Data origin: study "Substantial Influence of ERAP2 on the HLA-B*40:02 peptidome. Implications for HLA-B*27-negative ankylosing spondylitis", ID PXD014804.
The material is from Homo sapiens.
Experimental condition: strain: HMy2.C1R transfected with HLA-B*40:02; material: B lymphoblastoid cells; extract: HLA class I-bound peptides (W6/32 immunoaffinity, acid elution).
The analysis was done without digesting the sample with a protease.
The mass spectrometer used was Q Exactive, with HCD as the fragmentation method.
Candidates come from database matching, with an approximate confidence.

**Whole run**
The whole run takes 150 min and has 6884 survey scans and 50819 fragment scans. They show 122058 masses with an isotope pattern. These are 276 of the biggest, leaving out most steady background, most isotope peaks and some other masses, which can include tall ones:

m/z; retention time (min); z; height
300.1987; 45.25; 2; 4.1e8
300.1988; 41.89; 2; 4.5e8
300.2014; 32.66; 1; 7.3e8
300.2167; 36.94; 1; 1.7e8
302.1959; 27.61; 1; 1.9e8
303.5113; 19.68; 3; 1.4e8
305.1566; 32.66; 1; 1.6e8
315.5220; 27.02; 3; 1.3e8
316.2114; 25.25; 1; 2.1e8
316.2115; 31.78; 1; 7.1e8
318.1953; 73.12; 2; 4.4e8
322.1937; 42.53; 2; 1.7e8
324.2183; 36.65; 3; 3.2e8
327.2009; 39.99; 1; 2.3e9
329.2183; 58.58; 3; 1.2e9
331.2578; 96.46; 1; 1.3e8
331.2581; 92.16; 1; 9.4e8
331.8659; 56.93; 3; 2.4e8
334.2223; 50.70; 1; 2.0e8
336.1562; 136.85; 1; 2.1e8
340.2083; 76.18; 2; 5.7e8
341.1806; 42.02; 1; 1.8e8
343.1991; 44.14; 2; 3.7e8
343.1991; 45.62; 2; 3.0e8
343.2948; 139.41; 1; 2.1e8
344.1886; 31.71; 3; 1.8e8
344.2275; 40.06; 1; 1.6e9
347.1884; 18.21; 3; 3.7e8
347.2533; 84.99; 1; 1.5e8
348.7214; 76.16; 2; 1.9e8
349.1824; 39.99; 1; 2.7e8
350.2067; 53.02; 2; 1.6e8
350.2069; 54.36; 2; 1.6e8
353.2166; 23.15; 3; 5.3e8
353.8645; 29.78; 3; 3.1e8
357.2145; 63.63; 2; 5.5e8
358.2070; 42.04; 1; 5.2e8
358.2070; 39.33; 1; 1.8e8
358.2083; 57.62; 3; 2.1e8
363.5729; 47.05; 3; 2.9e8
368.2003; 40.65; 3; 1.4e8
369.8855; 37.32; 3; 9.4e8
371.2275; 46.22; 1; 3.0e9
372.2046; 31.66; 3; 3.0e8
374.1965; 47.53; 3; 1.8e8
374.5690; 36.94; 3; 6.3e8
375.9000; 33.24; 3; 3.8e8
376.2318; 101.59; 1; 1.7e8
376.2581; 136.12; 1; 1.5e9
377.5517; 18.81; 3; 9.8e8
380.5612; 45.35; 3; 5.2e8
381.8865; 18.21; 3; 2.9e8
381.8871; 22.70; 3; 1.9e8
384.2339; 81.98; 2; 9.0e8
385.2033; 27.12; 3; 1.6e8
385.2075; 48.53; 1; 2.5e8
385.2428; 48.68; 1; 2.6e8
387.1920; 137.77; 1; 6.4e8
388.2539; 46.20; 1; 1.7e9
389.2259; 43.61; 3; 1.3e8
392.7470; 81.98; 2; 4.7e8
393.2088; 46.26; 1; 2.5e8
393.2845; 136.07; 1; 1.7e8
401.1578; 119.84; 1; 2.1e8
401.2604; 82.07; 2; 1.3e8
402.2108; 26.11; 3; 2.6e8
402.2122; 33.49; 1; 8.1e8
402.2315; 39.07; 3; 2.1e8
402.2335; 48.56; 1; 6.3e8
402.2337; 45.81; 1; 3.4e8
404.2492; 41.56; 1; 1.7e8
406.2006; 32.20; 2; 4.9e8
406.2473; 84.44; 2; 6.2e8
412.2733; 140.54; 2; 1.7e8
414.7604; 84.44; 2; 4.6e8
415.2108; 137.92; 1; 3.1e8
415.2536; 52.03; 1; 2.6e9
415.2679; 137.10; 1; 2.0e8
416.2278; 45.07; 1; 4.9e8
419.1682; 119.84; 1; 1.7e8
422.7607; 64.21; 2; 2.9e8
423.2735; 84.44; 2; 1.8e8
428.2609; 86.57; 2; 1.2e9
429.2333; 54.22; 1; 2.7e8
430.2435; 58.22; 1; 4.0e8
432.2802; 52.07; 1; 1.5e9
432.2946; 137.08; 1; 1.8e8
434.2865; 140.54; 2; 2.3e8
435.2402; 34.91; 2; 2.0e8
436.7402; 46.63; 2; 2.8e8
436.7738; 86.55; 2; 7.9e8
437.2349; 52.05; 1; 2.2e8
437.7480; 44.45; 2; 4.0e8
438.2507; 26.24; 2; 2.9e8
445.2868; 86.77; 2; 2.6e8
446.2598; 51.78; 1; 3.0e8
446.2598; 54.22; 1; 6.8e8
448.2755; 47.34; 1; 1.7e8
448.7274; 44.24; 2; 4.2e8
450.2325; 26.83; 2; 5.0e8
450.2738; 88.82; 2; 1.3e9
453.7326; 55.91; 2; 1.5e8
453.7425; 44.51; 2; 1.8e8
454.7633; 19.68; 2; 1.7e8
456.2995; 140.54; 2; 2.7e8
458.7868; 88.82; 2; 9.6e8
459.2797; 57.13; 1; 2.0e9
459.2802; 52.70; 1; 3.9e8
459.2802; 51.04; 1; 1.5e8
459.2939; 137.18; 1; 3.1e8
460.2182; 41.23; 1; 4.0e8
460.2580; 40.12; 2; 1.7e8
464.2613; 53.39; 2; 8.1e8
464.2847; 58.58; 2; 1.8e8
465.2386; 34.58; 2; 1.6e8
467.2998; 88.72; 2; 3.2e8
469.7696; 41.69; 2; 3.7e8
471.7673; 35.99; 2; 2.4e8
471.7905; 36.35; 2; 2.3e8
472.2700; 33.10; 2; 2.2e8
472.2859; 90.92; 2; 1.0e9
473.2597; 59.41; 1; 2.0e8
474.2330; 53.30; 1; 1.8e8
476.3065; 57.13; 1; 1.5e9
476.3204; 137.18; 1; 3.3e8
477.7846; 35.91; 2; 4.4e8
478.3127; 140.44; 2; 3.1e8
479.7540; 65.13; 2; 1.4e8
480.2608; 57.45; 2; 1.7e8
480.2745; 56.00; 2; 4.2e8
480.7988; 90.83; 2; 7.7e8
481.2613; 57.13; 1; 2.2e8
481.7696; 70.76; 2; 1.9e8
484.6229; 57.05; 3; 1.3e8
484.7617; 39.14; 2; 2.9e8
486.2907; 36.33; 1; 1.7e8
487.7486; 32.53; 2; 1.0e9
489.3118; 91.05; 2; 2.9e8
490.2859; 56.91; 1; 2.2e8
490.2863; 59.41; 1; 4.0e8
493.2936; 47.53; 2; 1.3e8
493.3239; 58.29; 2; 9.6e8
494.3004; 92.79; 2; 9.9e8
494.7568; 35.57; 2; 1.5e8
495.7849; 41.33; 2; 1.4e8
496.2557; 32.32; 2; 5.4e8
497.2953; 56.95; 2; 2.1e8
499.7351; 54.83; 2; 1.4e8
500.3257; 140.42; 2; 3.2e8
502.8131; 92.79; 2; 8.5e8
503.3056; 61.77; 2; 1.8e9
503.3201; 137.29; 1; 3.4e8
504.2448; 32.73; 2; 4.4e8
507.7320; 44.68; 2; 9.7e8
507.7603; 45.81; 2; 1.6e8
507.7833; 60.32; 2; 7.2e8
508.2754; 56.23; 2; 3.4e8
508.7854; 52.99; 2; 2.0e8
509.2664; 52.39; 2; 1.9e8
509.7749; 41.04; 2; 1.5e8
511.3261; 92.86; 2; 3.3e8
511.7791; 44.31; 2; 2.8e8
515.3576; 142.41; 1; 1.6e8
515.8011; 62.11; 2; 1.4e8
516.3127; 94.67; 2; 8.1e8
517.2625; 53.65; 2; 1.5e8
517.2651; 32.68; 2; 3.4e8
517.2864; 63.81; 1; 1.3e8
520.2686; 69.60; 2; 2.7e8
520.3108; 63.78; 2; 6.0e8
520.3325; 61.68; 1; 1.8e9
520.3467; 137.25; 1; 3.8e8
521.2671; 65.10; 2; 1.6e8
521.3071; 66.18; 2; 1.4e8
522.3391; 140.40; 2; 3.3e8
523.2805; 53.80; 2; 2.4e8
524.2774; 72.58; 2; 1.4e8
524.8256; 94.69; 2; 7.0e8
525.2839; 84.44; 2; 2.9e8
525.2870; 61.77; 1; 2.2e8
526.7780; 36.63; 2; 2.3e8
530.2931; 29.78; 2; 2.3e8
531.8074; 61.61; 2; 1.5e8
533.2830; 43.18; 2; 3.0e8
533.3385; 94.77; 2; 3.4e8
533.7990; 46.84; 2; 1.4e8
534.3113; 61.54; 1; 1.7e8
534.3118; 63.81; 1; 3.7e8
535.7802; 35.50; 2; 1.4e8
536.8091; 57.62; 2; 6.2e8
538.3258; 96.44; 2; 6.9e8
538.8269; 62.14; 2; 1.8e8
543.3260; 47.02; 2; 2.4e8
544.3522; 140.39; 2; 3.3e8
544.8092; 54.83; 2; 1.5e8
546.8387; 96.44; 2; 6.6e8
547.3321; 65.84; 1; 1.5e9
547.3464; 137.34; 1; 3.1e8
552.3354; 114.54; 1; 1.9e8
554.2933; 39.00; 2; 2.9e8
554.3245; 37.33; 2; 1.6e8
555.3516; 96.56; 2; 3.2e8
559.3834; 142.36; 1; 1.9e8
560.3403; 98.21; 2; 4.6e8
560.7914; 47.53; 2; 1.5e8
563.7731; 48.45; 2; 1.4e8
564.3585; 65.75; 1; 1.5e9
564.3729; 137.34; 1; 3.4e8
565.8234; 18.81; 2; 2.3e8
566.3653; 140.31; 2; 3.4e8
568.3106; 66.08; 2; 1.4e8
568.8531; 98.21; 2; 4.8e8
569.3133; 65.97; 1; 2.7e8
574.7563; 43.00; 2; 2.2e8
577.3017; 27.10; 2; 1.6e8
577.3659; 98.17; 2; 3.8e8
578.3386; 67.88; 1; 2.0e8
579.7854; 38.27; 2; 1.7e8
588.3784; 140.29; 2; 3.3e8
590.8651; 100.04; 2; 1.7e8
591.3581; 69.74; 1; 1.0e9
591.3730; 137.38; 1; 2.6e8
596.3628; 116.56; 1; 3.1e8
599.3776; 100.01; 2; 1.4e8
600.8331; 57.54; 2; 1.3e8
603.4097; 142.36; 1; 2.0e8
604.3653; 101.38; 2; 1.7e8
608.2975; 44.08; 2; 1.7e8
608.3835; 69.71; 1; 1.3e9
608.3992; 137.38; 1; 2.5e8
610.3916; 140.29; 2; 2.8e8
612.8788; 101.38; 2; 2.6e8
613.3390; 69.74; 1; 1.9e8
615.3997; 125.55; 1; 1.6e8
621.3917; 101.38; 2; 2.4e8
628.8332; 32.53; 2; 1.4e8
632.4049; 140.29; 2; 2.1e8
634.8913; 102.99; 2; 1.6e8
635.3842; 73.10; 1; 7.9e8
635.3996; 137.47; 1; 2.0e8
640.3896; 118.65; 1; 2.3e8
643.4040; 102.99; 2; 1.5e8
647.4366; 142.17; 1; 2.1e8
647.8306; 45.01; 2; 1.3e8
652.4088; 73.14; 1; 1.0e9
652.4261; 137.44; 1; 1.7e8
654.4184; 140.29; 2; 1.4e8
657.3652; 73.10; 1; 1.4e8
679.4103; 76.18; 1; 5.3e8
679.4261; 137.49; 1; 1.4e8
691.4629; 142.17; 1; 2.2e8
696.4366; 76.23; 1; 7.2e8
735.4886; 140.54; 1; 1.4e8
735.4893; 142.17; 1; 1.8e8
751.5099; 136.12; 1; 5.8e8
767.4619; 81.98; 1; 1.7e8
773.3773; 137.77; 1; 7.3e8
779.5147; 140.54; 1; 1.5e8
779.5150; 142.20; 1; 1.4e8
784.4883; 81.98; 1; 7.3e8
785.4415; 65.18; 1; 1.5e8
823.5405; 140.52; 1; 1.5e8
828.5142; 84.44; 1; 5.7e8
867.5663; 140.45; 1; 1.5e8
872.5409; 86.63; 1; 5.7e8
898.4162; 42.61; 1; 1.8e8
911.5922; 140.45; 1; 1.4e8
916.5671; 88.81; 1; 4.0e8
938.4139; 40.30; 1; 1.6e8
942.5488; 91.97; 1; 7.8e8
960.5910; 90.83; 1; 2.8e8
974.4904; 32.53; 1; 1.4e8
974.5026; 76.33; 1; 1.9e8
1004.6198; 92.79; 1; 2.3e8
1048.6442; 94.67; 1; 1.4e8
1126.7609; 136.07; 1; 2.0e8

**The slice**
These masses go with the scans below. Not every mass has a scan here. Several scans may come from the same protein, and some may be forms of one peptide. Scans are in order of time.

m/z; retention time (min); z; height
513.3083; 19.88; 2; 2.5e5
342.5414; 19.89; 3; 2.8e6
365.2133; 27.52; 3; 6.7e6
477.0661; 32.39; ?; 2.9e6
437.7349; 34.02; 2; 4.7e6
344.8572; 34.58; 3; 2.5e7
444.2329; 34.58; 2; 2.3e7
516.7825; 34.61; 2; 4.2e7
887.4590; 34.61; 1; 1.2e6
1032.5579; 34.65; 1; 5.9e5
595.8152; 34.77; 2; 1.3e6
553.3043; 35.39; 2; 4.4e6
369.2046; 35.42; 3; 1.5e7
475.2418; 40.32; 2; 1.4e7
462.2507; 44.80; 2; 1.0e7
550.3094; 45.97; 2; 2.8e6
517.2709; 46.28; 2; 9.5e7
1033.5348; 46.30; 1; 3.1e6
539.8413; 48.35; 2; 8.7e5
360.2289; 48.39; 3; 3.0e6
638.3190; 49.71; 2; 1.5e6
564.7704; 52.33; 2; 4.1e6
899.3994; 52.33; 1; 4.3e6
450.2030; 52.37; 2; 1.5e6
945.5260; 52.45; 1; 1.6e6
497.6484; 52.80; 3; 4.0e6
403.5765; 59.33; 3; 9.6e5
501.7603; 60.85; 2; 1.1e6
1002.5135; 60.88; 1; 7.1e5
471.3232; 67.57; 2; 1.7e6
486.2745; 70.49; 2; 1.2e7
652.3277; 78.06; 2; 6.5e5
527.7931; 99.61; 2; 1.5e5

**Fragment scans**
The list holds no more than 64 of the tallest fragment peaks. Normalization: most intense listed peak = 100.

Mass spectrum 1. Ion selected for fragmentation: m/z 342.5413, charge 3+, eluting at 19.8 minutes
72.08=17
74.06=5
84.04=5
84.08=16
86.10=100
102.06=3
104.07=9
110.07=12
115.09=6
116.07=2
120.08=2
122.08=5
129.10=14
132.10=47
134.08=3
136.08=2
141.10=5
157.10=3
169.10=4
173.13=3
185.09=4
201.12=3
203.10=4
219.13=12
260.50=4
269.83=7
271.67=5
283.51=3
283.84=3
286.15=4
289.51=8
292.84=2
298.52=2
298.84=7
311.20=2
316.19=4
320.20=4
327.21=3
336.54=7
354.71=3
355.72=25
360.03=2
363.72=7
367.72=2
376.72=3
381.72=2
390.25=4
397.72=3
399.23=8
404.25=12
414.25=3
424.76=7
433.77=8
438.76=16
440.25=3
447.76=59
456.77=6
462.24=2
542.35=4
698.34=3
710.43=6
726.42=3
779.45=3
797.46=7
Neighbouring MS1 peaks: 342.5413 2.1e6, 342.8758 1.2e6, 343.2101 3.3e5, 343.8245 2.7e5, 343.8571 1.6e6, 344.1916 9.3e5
Fragment matches: {"219.13": "y2", "316.19": "y3", "414.25": "b3", "542.35": "b4", "271.67": "b4^2", "320.20": "b5^2", "710.43": "b6", "355.72": "b6^2", "404.25": "b7^2", "102.06": "y1-H2O", "201.12": "y2-H2O", "440.25": "y8-H2O^2", "311.20": "b5-H2O^2", "336.54": "parent-H2O^3", "72.08": "imm V", "74.06": "imm T", "84.04": "imm E-H2O", "84.08": "imm K-NH3"}
ID: KERKPAPVT (confidence 99%)

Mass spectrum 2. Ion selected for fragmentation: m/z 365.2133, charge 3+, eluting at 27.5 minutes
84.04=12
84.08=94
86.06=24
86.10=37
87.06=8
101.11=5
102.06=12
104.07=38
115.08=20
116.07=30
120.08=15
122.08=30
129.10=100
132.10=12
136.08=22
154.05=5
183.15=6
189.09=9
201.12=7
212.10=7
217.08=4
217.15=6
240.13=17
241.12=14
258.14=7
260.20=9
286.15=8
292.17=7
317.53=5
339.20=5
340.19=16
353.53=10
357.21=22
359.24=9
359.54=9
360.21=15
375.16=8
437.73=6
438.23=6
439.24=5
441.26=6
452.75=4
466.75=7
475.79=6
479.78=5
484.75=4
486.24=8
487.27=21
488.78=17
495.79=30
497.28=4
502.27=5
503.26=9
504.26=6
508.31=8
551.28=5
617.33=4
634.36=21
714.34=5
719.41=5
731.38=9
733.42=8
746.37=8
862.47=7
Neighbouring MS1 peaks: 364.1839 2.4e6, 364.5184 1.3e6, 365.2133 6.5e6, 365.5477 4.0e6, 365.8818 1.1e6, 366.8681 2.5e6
Fragment matches: {"258.14": "b2", "357.21": "b3", "719.41": "b6", "360.21": "b6^2", "488.78": "b9^2", "201.12": "y2-H2O", "240.13": "b2-H2O", "241.12": "b2-NH3", "339.20": "b3-H2O", "340.19": "b3-NH3", "479.78": "b9-H2O^2", "101.11": "a1", "359.54": "parent-NH3^3", "84.04": "imm E-H2O", "84.08": "imm K-NH3", "102.06": "imm E", "120.08": "imm F"}
ID: KEVFSKVGTV (confidence 80%) / other (confidence 20%)

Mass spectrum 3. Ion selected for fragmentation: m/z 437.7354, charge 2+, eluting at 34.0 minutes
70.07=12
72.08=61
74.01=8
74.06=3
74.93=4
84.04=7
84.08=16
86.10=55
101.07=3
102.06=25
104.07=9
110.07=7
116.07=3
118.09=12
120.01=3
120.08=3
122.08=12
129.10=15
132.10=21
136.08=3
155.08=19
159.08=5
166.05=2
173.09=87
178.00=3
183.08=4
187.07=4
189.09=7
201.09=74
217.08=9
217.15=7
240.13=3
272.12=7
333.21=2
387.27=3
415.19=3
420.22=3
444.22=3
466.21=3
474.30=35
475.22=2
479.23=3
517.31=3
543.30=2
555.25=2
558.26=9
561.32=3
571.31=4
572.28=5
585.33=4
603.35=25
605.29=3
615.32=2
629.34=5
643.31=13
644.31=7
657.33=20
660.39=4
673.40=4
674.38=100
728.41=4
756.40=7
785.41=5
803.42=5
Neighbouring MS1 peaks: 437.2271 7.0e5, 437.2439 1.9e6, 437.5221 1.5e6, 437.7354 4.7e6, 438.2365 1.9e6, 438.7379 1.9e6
Fragment matches: {"132.10": "y1", "387.27": "y3", "474.30": "y4", "603.35": "y5", "674.38": "y6", "803.42": "y7", "201.09": "b2", "272.12": "b3", "585.33": "y5-H2O", "785.41": "y7-H2O", "183.08": "b2-H2O", "173.09": "a2", "189.09": "int(ES-CO)", "217.08": "int(ES)", "444.22": "int(AESR)", "72.08": "imm V", "84.04": "imm E-H2O", "86.10": "imm L/I", "102.06": "imm E"}
ID: AEAESRVL (confidence 99%)

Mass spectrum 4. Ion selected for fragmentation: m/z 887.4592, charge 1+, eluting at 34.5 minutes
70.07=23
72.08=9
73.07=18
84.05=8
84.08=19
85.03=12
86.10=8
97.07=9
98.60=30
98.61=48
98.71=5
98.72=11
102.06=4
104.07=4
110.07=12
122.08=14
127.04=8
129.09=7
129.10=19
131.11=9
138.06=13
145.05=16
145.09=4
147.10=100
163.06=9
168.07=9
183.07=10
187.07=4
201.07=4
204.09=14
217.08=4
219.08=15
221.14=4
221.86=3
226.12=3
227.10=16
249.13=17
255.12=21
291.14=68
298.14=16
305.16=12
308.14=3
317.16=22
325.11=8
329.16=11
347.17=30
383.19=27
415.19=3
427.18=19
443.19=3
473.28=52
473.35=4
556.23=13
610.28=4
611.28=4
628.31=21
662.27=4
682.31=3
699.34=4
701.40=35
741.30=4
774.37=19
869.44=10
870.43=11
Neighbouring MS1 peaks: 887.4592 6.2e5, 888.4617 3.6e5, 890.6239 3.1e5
Fragment matches: {"473.28": "y5", "701.40": "y7", "187.07": "b2", "415.19": "b4", "628.31": "b6", "699.34": "b7", "611.28": "b6-NH3", "682.31": "b7-NH3", "870.43": "parent-NH3", "72.08": "imm V", "84.05": "imm E-H2O", "86.10": "imm L/I", "102.06": "imm E"}
ID: GEVEGRAGL (confidence 98%)

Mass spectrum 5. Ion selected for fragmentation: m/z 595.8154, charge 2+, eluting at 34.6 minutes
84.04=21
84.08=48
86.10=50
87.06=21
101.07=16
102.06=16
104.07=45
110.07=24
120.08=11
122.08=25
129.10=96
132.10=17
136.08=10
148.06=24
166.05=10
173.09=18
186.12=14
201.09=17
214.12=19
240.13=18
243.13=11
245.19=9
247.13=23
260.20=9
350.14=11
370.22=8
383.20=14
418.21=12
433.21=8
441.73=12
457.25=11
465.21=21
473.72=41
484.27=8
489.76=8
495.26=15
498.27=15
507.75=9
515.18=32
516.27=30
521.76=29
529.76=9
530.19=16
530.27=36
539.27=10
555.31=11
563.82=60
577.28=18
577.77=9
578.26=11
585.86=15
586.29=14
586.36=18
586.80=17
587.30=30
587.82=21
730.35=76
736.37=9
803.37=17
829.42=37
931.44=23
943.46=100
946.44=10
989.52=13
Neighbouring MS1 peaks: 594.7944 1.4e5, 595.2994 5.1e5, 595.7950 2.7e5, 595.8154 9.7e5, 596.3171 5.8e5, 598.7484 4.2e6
Fragment matches: {"132.10": "y1", "245.19": "y2", "946.44": "b7", "473.72": "b7^2", "530.27": "b8^2", "484.27": "y4-NH3", "240.13": "b2-H2O", "465.21": "b7-NH3^2", "563.82": "parent-CH4SO^2", "587.30": "parent-NH3^2", "84.04": "imm E-H2O", "84.08": "imm K-NH3", "86.10": "imm L/I", "101.07": "imm Q", "102.06": "imm E"}
ID: KEREM[Oxidation]QQLL (confidence 80%) / other (confidence 20%)

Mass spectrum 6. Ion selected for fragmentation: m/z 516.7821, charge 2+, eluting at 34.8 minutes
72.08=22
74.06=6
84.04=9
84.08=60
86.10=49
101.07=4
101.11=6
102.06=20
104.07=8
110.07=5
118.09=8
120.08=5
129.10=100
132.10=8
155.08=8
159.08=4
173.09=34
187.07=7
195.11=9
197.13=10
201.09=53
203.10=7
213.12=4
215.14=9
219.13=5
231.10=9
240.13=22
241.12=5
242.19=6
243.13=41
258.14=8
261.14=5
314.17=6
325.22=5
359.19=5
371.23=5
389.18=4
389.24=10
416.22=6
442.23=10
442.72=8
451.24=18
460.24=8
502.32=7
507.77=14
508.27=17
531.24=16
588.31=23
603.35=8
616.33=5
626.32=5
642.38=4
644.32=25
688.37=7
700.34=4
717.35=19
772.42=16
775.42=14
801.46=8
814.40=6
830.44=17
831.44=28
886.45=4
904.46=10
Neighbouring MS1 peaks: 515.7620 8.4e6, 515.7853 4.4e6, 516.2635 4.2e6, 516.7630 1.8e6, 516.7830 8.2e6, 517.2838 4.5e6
Fragment matches: {"132.10": "y1", "261.14": "y2", "389.24": "y3", "502.32": "y4", "775.42": "y7", "904.46": "y8", "258.14": "b2", "359.19": "b3", "531.24": "b5", "644.32": "b6", "772.42": "b7", "451.24": "b8^2", "243.13": "y2-H2O", "371.23": "y3-H2O", "886.45": "y8-H2O", "240.13": "b2-H2O", "241.12": "b2-NH3", "626.32": "b6-H2O", "442.23": "b8-H2O^2", "442.72": "b8-NH3^2", "101.11": "a1", "616.33": "a6", "507.77": "parent-H2O^2", "508.27": "parent-NH3^2", "74.06": "imm T", "84.04": "imm E-H2O", "84.08": "imm K-NH3", "86.10": "imm L/I", "102.06": "imm E"}
ID: KETGDIKEL (confidence 99%)

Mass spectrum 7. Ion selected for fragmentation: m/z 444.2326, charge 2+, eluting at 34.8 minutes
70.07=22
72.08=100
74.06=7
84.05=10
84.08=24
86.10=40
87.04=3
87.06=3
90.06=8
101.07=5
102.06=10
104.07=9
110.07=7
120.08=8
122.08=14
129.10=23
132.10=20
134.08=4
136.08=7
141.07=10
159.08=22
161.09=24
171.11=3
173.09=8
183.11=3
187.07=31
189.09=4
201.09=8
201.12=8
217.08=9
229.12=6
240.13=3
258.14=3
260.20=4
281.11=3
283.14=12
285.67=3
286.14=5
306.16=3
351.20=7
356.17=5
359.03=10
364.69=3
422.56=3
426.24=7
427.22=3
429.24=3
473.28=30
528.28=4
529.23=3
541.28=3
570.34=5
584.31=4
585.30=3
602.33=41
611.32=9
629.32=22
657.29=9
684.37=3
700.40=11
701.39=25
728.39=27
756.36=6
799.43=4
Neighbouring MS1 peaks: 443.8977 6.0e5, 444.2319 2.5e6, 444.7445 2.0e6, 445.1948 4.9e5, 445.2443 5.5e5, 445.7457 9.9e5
The same neutral mass as scan 4, in a different charge state and at about the same time. Shared peaks include that scan's b2, y5 and y7.
Fragment matches: {"132.10": "y1", "473.28": "y5", "602.33": "y6", "701.39": "y7", "351.20": "y7^2", "187.07": "b2", "286.14": "b3", "756.36": "b8", "171.11": "y2-H2O", "584.31": "y6-H2O", "585.30": "y6-NH3", "684.37": "y7-NH3", "159.08": "a2", "258.14": "a3", "201.12": "int(EV-CO)", "229.12": "int(EV)", "72.08": "imm V", "84.05": "imm E-H2O", "86.10": "imm L/I", "102.06": "imm E"}
ID: GEVEGRAGL (confidence 98%)

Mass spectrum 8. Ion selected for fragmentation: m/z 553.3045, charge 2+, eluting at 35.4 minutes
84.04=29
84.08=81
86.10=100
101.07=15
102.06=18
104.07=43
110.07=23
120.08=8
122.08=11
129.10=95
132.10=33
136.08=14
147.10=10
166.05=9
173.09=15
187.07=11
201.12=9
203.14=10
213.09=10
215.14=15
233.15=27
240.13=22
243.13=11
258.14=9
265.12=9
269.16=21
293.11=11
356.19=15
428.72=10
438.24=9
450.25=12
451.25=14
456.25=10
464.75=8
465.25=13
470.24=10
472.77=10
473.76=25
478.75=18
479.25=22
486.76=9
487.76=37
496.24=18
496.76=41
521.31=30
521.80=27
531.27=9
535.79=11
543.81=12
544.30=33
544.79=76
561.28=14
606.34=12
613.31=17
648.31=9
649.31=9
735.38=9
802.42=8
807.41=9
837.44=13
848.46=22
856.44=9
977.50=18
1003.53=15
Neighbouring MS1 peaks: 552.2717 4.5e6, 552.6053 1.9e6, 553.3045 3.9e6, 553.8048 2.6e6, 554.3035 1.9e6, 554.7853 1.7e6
Fragment matches: {"132.10": "y1", "269.16": "y2", "356.19": "y3", "606.34": "y5", "735.38": "y6", "848.46": "y7", "977.50": "y8", "258.14": "b2", "837.44": "b7", "487.76": "b8^2", "240.13": "b2-H2O", "478.75": "b8-H2O^2", "479.25": "b8-NH3^2", "544.30": "parent-H2O^2", "544.79": "parent-NH3^2", "84.04": "imm E-H2O", "84.08": "imm K-NH3", "86.10": "imm L/I", "102.06": "imm E", "110.07": "imm H"}
ID: KELEHLSHI (confidence 99%)

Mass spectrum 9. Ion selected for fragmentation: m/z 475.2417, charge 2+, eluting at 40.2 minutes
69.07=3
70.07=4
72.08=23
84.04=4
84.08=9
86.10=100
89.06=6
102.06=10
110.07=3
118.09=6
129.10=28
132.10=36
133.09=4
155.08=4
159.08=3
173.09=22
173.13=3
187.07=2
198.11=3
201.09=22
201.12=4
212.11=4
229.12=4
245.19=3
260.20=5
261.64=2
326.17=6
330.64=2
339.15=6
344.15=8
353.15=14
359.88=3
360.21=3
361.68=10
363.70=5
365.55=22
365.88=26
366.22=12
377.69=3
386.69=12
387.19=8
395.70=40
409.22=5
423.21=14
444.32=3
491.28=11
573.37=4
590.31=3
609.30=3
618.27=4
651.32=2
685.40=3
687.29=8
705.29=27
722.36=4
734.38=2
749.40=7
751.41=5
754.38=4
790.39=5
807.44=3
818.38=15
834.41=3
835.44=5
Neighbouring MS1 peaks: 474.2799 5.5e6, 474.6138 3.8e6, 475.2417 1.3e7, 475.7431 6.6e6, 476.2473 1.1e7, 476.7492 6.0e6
Fragment matches: {"132.10": "y1", "245.19": "y2", "749.40": "y6", "201.09": "b2", "618.27": "b5", "705.29": "b6", "353.15": "b6^2", "818.38": "b7", "685.40": "y6-CH4SO", "687.29": "b6-H2O", "344.15": "b6-H2O^2", "754.38": "b7-CH4SO", "173.09": "a2", "790.39": "a7", "173.13": "int(SI-CO)", "201.12": "int(SI)", "84.04": "imm E-H2O", "86.10": "imm L/I", "102.06": "imm E"}
ID: AEM[Oxidation]RNSIL (confidence 95%)

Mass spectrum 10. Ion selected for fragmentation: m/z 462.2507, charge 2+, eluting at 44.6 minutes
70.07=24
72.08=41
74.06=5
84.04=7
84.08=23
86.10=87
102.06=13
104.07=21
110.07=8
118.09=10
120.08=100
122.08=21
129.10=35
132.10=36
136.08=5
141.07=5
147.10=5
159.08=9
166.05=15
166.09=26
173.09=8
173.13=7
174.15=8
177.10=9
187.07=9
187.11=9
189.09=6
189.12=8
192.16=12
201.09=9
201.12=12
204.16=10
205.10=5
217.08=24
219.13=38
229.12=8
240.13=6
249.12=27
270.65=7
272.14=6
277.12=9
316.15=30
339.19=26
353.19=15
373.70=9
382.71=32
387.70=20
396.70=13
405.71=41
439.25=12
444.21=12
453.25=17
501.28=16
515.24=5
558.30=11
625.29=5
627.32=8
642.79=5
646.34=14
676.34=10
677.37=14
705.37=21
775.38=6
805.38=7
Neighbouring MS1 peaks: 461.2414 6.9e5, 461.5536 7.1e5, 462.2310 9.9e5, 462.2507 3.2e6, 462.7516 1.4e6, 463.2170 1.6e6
Fragment matches: {"132.10": "y1", "219.13": "y2", "272.14": "b2", "501.28": "b4", "558.30": "b5", "705.37": "b6", "353.19": "b6^2", "396.70": "b7^2", "201.12": "y2-H2O", "270.65": "b5-H2O^2", "775.38": "b7-NH3", "387.70": "b7-H2O^2", "677.37": "a6", "453.25": "parent-H2O^2", "74.06": "imm T", "84.08": "imm K-NH3", "86.10": "imm L/I", "120.08": "imm F"}
ID: RDTKGFSL (confidence 95%)

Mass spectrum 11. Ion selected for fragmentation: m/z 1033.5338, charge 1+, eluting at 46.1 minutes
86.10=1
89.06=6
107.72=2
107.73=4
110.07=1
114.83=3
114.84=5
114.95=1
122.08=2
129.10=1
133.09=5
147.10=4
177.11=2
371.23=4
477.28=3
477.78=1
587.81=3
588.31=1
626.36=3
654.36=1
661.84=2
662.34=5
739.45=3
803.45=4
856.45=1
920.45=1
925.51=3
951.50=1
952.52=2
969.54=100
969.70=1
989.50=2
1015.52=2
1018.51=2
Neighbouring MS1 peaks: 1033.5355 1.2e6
Fragment matches: {"803.45": "y7", "654.36": "b6", "739.45": "y7-CH4SO", "626.36": "a6", "969.54": "parent-CH4SO", "1015.52": "parent-H2O", "86.10": "imm L/I"}
ID: TEIGPRM[Oxidation]TL (confidence 85%) / other (confidence 15%)

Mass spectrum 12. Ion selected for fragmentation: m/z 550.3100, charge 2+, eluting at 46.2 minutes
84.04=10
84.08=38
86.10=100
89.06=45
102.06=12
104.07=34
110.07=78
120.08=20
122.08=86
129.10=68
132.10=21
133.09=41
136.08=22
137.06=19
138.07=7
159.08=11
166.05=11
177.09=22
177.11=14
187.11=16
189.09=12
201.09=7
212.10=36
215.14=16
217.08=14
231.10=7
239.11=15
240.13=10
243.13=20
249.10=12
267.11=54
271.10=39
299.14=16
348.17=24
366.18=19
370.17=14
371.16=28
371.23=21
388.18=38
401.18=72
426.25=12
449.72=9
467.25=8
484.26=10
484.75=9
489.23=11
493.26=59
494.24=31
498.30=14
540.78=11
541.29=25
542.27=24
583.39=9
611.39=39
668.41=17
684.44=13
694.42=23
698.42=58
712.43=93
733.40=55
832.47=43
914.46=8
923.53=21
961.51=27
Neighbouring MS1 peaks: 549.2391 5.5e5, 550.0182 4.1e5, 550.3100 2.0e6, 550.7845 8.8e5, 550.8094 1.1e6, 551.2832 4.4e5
Fragment matches: {"177.09": "y2", "388.18": "y4", "489.23": "y5", "498.30": "b4", "611.39": "b5", "712.43": "b6", "923.53": "b8", "159.08": "y2-H2O", "370.17": "y4-H2O", "371.16": "y4-NH3", "694.42": "b6-H2O", "583.39": "a5", "684.44": "a6", "299.14": "int(PNS)", "84.04": "imm E-H2O", "86.10": "imm L/I", "102.06": "imm E"}
ID: REVIITPNSA (confidence 90%)

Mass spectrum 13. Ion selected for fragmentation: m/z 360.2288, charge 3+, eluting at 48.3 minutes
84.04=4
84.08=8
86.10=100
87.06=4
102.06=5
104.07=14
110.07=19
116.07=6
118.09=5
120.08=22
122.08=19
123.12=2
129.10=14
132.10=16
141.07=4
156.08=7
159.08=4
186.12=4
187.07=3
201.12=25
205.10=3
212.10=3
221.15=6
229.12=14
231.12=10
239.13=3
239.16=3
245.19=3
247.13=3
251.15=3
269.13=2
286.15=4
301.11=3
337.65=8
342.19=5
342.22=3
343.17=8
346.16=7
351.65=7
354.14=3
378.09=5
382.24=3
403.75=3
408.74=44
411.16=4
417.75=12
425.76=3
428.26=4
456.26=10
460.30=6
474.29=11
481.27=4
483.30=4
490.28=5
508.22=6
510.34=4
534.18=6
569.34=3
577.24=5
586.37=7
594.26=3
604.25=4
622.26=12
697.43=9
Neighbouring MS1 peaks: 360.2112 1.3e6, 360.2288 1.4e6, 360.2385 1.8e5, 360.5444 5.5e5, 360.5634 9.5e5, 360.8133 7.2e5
Fragment matches: {"132.10": "y1", "245.19": "y2", "382.24": "y3", "510.34": "y4", "286.15": "b2", "343.17": "b3", "456.26": "b4", "569.34": "b5", "697.43": "b6", "417.75": "b7^2", "474.29": "b8^2", "269.13": "b2-NH3", "408.74": "b7-H2O^2", "428.26": "a4", "159.08": "int(EG-CO)", "187.07": "int(EG)", "251.15": "int(HI)", "84.04": "imm E-H2O", "84.08": "imm K-NH3", "86.10": "imm L/I", "102.06": "imm E", "110.07": "imm H"}
ID: REGLIKHIL (confidence 99%)

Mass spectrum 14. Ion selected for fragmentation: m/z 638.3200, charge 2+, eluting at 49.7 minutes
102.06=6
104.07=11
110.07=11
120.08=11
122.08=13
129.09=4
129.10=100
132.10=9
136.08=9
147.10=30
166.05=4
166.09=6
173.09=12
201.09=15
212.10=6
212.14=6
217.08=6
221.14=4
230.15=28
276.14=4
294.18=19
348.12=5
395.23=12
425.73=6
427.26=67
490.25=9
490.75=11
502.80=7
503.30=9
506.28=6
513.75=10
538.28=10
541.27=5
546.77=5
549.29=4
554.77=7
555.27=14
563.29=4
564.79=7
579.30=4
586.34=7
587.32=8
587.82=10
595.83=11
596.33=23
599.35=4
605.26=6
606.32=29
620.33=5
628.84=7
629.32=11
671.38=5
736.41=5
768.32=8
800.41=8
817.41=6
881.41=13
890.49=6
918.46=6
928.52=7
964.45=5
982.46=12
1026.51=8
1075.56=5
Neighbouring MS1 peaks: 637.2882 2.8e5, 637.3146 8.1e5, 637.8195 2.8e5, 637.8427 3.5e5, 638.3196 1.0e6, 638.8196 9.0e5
Fragment matches: {"166.09": "y1", "294.18": "y2", "395.23": "y3", "671.38": "y5", "800.41": "y6", "928.52": "y7", "1075.56": "y8", "538.28": "y8^2", "201.09": "b2", "348.12": "b3", "605.26": "b5", "768.32": "b6", "881.41": "b7", "982.46": "b8", "506.28": "y8-CH4SO^2", "817.41": "b7-CH4SO", "918.46": "b8-CH4SO", "964.45": "b8-H2O", "546.77": "b9-H2O^2", "173.09": "a2", "606.32": "parent-CH4SO^2", "629.32": "parent-H2O^2", "102.06": "imm E", "120.08": "imm F", "136.08": "imm Y"}
ID: AEM[Oxidation]KEYITKF (confidence 99%)

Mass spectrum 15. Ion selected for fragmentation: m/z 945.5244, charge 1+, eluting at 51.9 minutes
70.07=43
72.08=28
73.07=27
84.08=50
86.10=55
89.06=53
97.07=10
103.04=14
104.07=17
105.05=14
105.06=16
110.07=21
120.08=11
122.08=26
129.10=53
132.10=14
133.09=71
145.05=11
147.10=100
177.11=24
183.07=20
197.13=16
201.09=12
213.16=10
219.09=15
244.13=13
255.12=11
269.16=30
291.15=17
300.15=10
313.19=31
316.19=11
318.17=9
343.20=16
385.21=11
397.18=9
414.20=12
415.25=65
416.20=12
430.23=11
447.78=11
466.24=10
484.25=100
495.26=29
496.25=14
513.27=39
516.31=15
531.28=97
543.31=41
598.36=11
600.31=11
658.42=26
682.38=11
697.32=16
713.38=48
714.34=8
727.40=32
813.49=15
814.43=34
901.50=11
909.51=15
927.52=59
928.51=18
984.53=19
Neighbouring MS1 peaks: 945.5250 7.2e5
Fragment matches: {"132.10": "y1", "415.25": "y4", "516.31": "y5", "244.13": "b2", "343.20": "b3", "430.23": "b4", "531.28": "b5", "727.40": "b7", "814.43": "b8", "513.27": "b5-H2O", "927.52": "parent-H2O", "928.51": "parent-NH3", "385.21": "int(VSTP)", "70.07": "imm P", "72.08": "imm V", "84.08": "imm K-NH3", "86.10": "imm L/I"}
ID: KDVSTPVSL (confidence 98%)

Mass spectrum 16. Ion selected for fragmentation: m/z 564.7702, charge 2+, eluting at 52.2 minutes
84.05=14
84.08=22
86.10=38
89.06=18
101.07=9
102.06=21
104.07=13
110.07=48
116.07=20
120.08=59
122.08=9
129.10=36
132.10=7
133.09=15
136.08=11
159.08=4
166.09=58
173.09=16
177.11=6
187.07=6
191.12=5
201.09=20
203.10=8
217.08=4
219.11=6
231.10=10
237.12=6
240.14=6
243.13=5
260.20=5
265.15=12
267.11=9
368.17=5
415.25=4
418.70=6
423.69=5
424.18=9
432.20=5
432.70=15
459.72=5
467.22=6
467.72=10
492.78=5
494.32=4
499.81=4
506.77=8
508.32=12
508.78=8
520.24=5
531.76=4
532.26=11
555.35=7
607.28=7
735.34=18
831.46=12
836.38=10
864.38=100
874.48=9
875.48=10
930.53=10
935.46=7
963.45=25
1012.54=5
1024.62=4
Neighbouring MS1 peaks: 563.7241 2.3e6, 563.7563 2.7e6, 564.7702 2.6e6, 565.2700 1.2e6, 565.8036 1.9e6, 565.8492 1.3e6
Fragment matches: {"166.09": "y1", "265.15": "y2", "201.09": "b2", "607.28": "b5", "735.34": "b6", "368.17": "b6^2", "864.38": "b7", "432.70": "b7^2", "963.45": "b8", "423.69": "b7-H2O^2", "424.18": "b7-NH3^2", "173.09": "a2", "836.38": "a7", "935.46": "a8", "101.07": "imm Q", "102.06": "imm E", "120.08": "imm F", "136.08": "imm Y"}
ID: AERYSQEVF (confidence 99%)

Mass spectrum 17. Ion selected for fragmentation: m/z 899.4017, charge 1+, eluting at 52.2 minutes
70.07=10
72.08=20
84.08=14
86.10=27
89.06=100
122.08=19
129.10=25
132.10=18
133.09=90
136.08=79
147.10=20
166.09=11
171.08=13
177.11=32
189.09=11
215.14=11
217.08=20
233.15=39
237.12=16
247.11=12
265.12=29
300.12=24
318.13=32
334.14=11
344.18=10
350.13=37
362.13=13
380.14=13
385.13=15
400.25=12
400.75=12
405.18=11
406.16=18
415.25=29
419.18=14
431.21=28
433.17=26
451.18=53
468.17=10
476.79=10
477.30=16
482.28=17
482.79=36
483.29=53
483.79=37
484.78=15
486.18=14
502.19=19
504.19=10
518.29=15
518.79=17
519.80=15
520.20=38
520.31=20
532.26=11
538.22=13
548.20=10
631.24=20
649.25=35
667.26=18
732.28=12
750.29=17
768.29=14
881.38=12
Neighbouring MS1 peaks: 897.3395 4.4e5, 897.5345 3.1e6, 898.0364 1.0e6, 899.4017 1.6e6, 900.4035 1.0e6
Fragment matches: {"132.10": "y1", "233.15": "y2", "350.13": "b3", "451.18": "b4", "538.22": "b5", "667.26": "b6", "215.14": "y2-H2O", "344.18": "y3-H2O", "431.21": "y4-H2O", "532.26": "y5-H2O", "433.17": "b4-H2O", "520.20": "b5-H2O", "649.25": "b6-H2O", "750.29": "b7-H2O", "881.38": "parent-H2O", "300.12": "int(TSE-H2O)", "318.13": "int(TSE)", "362.13": "int(DYT-H2O)", "380.14": "int(DYT)", "419.18": "int(TSET)", "86.10": "imm L/I", "136.08": "imm Y"}
ID: ADYTSETL (confidence 99%)

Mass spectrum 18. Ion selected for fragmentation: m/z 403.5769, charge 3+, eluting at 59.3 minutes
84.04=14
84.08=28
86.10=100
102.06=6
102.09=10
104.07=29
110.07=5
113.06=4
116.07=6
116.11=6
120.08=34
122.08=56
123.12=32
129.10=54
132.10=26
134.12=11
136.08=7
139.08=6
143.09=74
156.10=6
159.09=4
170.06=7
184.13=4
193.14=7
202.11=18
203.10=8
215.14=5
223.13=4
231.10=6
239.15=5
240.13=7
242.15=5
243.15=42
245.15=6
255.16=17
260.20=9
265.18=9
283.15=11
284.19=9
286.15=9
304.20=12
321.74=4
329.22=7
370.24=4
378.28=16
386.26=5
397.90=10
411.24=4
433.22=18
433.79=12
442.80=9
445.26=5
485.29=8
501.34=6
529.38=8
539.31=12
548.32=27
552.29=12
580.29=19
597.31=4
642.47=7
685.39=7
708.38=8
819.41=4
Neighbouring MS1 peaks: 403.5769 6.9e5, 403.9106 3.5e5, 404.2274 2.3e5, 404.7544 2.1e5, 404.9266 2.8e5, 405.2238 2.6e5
Fragment matches: {"132.10": "y1", "260.20": "y2", "501.34": "y4", "286.15": "b2", "433.22": "b3", "580.29": "b4", "708.38": "b5", "411.24": "b6^2", "539.31": "b8^2", "370.24": "y3-H2O", "552.29": "a4", "397.90": "parent-NH3^3", "84.04": "imm E-H2O", "84.08": "imm K-NH3", "86.10": "imm L/I", "102.06": "imm E", "120.08": "imm F"}
ID: REFFKLQKI (confidence 99%)

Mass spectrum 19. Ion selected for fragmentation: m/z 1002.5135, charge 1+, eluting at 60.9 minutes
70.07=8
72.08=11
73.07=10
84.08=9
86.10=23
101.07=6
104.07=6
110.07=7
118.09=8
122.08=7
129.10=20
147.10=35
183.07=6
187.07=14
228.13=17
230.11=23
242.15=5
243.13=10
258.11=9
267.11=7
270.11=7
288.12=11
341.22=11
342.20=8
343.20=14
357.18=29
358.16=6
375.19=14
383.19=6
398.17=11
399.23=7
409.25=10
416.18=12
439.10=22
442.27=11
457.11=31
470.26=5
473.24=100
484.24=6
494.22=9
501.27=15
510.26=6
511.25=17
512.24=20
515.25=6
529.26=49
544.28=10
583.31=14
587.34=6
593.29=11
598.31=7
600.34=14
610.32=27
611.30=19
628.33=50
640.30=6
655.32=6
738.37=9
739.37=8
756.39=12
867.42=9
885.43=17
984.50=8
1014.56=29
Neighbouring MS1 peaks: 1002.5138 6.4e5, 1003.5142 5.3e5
Fragment matches: {"118.09": "y1", "375.19": "y3", "587.34": "y5", "187.07": "b2", "288.12": "b3", "416.18": "b4", "529.26": "b5", "628.33": "b6", "756.39": "b7", "885.43": "b8", "357.18": "y3-H2O", "398.17": "b4-H2O", "511.25": "b5-H2O", "512.24": "b5-NH3", "610.32": "b6-H2O", "611.30": "b6-NH3", "738.37": "b7-H2O", "739.37": "b7-NH3", "867.42": "b8-H2O", "501.27": "a5", "600.34": "a6", "984.50": "parent-H2O", "341.22": "int(QLV)", "343.20": "int(TQL)", "442.27": "int(TQLV)", "470.26": "int(LVQE)", "72.08": "imm V", "86.10": "imm L/I", "101.07": "imm Q"}
ID: GETQLVQEV (confidence 99%)

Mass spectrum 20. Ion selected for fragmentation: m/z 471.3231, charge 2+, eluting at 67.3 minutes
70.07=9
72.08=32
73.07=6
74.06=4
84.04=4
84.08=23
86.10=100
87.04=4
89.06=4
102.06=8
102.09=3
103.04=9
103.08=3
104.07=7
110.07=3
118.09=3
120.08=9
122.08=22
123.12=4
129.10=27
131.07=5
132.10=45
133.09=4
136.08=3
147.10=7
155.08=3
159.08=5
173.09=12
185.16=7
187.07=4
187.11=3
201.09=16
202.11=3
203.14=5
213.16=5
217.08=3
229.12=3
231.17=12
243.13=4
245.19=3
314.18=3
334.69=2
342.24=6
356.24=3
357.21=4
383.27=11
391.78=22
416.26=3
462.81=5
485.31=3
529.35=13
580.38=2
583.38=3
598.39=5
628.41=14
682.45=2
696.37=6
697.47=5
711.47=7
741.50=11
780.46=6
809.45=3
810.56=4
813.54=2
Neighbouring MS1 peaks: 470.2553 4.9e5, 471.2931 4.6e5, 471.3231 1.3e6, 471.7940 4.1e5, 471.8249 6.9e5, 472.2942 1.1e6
Fragment matches: {"132.10": "y1", "231.17": "y2", "813.54": "y7", "357.21": "b3", "485.31": "b4", "598.39": "b5", "711.47": "b6", "356.24": "b6^2", "213.16": "y2-H2O", "580.38": "b5-H2O", "462.81": "parent-NH3^2", "72.08": "imm V", "84.08": "imm K-NH3", "86.10": "imm L/I"}
ID: KDIKIIVL (confidence 35%) / KEVKLIVL (confidence 25%) / KLGVSLLVI (confidence 25%) / KLTAALIVL (confidence 5%)

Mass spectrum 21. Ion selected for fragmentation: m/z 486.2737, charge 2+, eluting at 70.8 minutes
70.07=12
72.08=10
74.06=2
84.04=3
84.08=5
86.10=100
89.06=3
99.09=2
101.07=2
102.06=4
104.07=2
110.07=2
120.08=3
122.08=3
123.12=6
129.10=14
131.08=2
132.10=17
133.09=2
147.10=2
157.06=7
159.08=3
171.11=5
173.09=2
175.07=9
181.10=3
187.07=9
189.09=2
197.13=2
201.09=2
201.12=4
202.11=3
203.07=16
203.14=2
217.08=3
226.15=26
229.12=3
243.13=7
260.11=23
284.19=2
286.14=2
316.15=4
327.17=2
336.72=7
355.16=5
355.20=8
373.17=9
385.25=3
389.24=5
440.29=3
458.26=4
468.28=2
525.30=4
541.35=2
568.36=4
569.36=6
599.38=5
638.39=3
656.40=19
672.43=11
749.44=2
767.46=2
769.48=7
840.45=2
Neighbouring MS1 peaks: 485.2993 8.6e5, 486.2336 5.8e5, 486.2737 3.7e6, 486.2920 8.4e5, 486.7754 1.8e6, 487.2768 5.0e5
Fragment matches: {"132.10": "y1", "389.24": "y3", "599.38": "y5", "656.40": "y6", "769.48": "y7", "385.25": "y7^2", "203.07": "b2", "316.15": "b3", "373.17": "b4", "840.45": "b8", "243.13": "y2-H2O", "468.28": "y4-H2O", "638.39": "y6-H2O", "355.16": "b4-H2O", "175.07": "a2", "171.11": "int(LG)", "201.12": "int(DL-CO)", "226.15": "int(PK)", "229.12": "int(DL)", "286.14": "int(DLG)", "355.20": "int(PKE)", "70.07": "imm P", "84.04": "imm E-H2O", "84.08": "imm K-NH3", "86.10": "imm L/I", "102.06": "imm E"}
ID: SDLGLPKEL (confidence 99%)

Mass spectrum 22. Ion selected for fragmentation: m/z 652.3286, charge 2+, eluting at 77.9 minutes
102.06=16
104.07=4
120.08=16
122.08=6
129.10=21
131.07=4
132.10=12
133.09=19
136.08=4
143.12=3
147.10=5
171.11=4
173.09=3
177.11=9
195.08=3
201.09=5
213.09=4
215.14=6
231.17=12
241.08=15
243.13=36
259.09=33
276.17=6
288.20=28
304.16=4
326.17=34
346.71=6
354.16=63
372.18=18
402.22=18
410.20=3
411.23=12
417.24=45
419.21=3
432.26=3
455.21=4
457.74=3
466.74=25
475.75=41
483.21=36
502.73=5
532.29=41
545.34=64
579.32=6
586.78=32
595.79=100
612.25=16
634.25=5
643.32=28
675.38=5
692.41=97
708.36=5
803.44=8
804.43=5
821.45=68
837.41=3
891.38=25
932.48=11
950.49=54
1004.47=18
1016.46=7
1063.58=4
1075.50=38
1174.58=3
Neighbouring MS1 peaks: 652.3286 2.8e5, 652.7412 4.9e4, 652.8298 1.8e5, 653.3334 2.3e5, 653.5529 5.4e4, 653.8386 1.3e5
Fragment matches: {"132.10": "y1", "288.20": "y2", "417.24": "y3", "545.34": "y4", "692.41": "y5", "346.71": "y5^2", "821.45": "y6", "411.23": "y6^2", "950.49": "y7", "475.75": "y7^2", "1063.58": "y8", "532.29": "y8^2", "241.08": "b2", "354.16": "b3", "483.21": "b4", "612.25": "b5", "1016.46": "b8", "586.78": "b9^2", "675.38": "y5-NH3", "803.44": "y6-H2O", "804.43": "y6-NH3", "402.22": "y6-H2O^2", "932.48": "y7-H2O", "466.74": "y7-H2O^2", "213.09": "a2", "326.17": "a3", "455.21": "a4", "643.32": "parent-H2O^2", "215.14": "int(EI-CO)", "243.13": "int(EI)", "259.09": "int(EE)", "276.17": "int(FK)", "372.18": "int(EIE)", "102.06": "imm E", "120.08": "imm F"}
ID: [Gln->pyro-Glu]-QEIEEFKERL (confidence 99%)

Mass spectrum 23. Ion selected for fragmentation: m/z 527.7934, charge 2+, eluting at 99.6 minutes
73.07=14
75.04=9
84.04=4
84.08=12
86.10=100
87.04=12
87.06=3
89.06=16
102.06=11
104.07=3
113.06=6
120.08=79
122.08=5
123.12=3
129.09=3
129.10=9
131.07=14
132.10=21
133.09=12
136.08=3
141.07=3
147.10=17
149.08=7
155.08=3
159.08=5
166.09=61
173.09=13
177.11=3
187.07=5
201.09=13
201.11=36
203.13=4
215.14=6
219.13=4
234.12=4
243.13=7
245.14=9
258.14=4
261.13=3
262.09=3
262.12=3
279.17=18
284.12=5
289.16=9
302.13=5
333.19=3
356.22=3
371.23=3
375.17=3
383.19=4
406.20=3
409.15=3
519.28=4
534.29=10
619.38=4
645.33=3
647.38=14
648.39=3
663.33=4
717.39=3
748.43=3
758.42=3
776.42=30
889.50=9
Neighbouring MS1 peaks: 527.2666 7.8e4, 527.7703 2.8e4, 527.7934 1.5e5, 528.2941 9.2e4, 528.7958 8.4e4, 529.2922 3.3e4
Fragment matches: {"166.09": "y1", "279.17": "y2", "258.14": "b2", "534.29": "b4", "647.38": "b5", "776.42": "b6", "889.50": "b7", "758.42": "b6-H2O", "619.38": "a5", "748.43": "a6", "519.28": "parent-NH3^2", "215.14": "int(IE-CO)", "243.13": "int(IE)", "356.22": "int(LIE)", "406.20": "int(EYL)", "84.04": "imm E-H2O", "84.08": "imm K-NH3", "86.10": "imm L/I", "102.06": "imm E", "120.08": "imm F", "136.08": "imm Y"}
ID: KEYLIELF (confidence 99%)

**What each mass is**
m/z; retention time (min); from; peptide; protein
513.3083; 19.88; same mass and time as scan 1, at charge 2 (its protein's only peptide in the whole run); KERKPAPVT; SPATA31C1 (or a close relative) (rests on one peptide)
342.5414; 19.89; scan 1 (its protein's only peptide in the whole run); KERKPAPVT; SPATA31C1 (or a close relative) (rests on one peptide)
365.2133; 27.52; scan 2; KEVFSKVGTV (uncertain); RBM19, if the peptide is right
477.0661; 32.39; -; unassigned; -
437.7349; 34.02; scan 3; AEAESRVL; TRIP10
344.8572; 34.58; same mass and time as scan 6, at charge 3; KETGDIKEL; SQLE
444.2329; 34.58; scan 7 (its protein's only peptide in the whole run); GEVEGRAGL; ZNF407 (rests on one peptide)
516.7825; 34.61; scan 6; KETGDIKEL; SQLE
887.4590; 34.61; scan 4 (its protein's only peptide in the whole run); GEVEGRAGL; ZNF407 (rests on one peptide)
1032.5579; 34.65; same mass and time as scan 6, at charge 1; KETGDIKEL; SQLE
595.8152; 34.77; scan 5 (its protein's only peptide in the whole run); KEREM[Oxidation]QQLL (uncertain); TNIP2, if the peptide is right (rests on one peptide)
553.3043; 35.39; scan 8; KELEHLSHI; THOC7
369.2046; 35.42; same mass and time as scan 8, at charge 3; KELEHLSHI; THOC7
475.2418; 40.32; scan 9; AEM[Oxidation]RNSIL; PDCD5
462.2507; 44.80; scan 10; RDTKGFSL; DSN1
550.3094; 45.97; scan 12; REVIITPNSA; GORASP2
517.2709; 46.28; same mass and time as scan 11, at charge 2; TEIGPRM[Oxidation]TL; PPAN
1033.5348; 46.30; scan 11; TEIGPRM[Oxidation]TL; PPAN
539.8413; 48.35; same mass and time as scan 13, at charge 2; REGLIKHIL; OCRL
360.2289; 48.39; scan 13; REGLIKHIL; OCRL
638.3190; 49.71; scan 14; AEM[Oxidation]KEYITKF; DSN1
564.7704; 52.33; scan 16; AERYSQEVF; SIVA1
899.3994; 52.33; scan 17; ADYTSETL; WDFY4
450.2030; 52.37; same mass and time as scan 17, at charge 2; ADYTSETL; WDFY4
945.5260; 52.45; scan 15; KDVSTPVSL; WDFY4
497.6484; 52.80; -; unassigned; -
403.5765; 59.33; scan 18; REFFKLQKI; MICU2
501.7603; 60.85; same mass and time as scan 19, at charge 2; GETQLVQEV; RBM19
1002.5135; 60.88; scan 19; GETQLVQEV; RBM19
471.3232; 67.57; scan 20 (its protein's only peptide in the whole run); KDIKIIVL (only a guess); STAMBPL1, if the peptide is right (rests on one peptide)
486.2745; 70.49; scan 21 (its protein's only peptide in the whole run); SDLGLPKEL; BTG3 (rests on one peptide)
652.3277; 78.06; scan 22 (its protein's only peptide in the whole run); [Gln->pyro-Glu]-QEIEEFKERL; PET100 (rests on one peptide)
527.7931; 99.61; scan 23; KEYLIELF; EP400 (or a close relative)

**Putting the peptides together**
- Scans 10 and 14: 2 peptides of Kinetochore-associated protein DSN1 homolog (DSN1, Q9H410). These scans cover residues 154-161 and 209-218 of its 356 residues.
- Scans 15 and 17: 2 peptides of WD repeat- and FYVE domain-containing protein 4 (WDFY4, Q6ZS81). These scans cover residues 2578-2585 and 2831-2839 of its 3184 residues.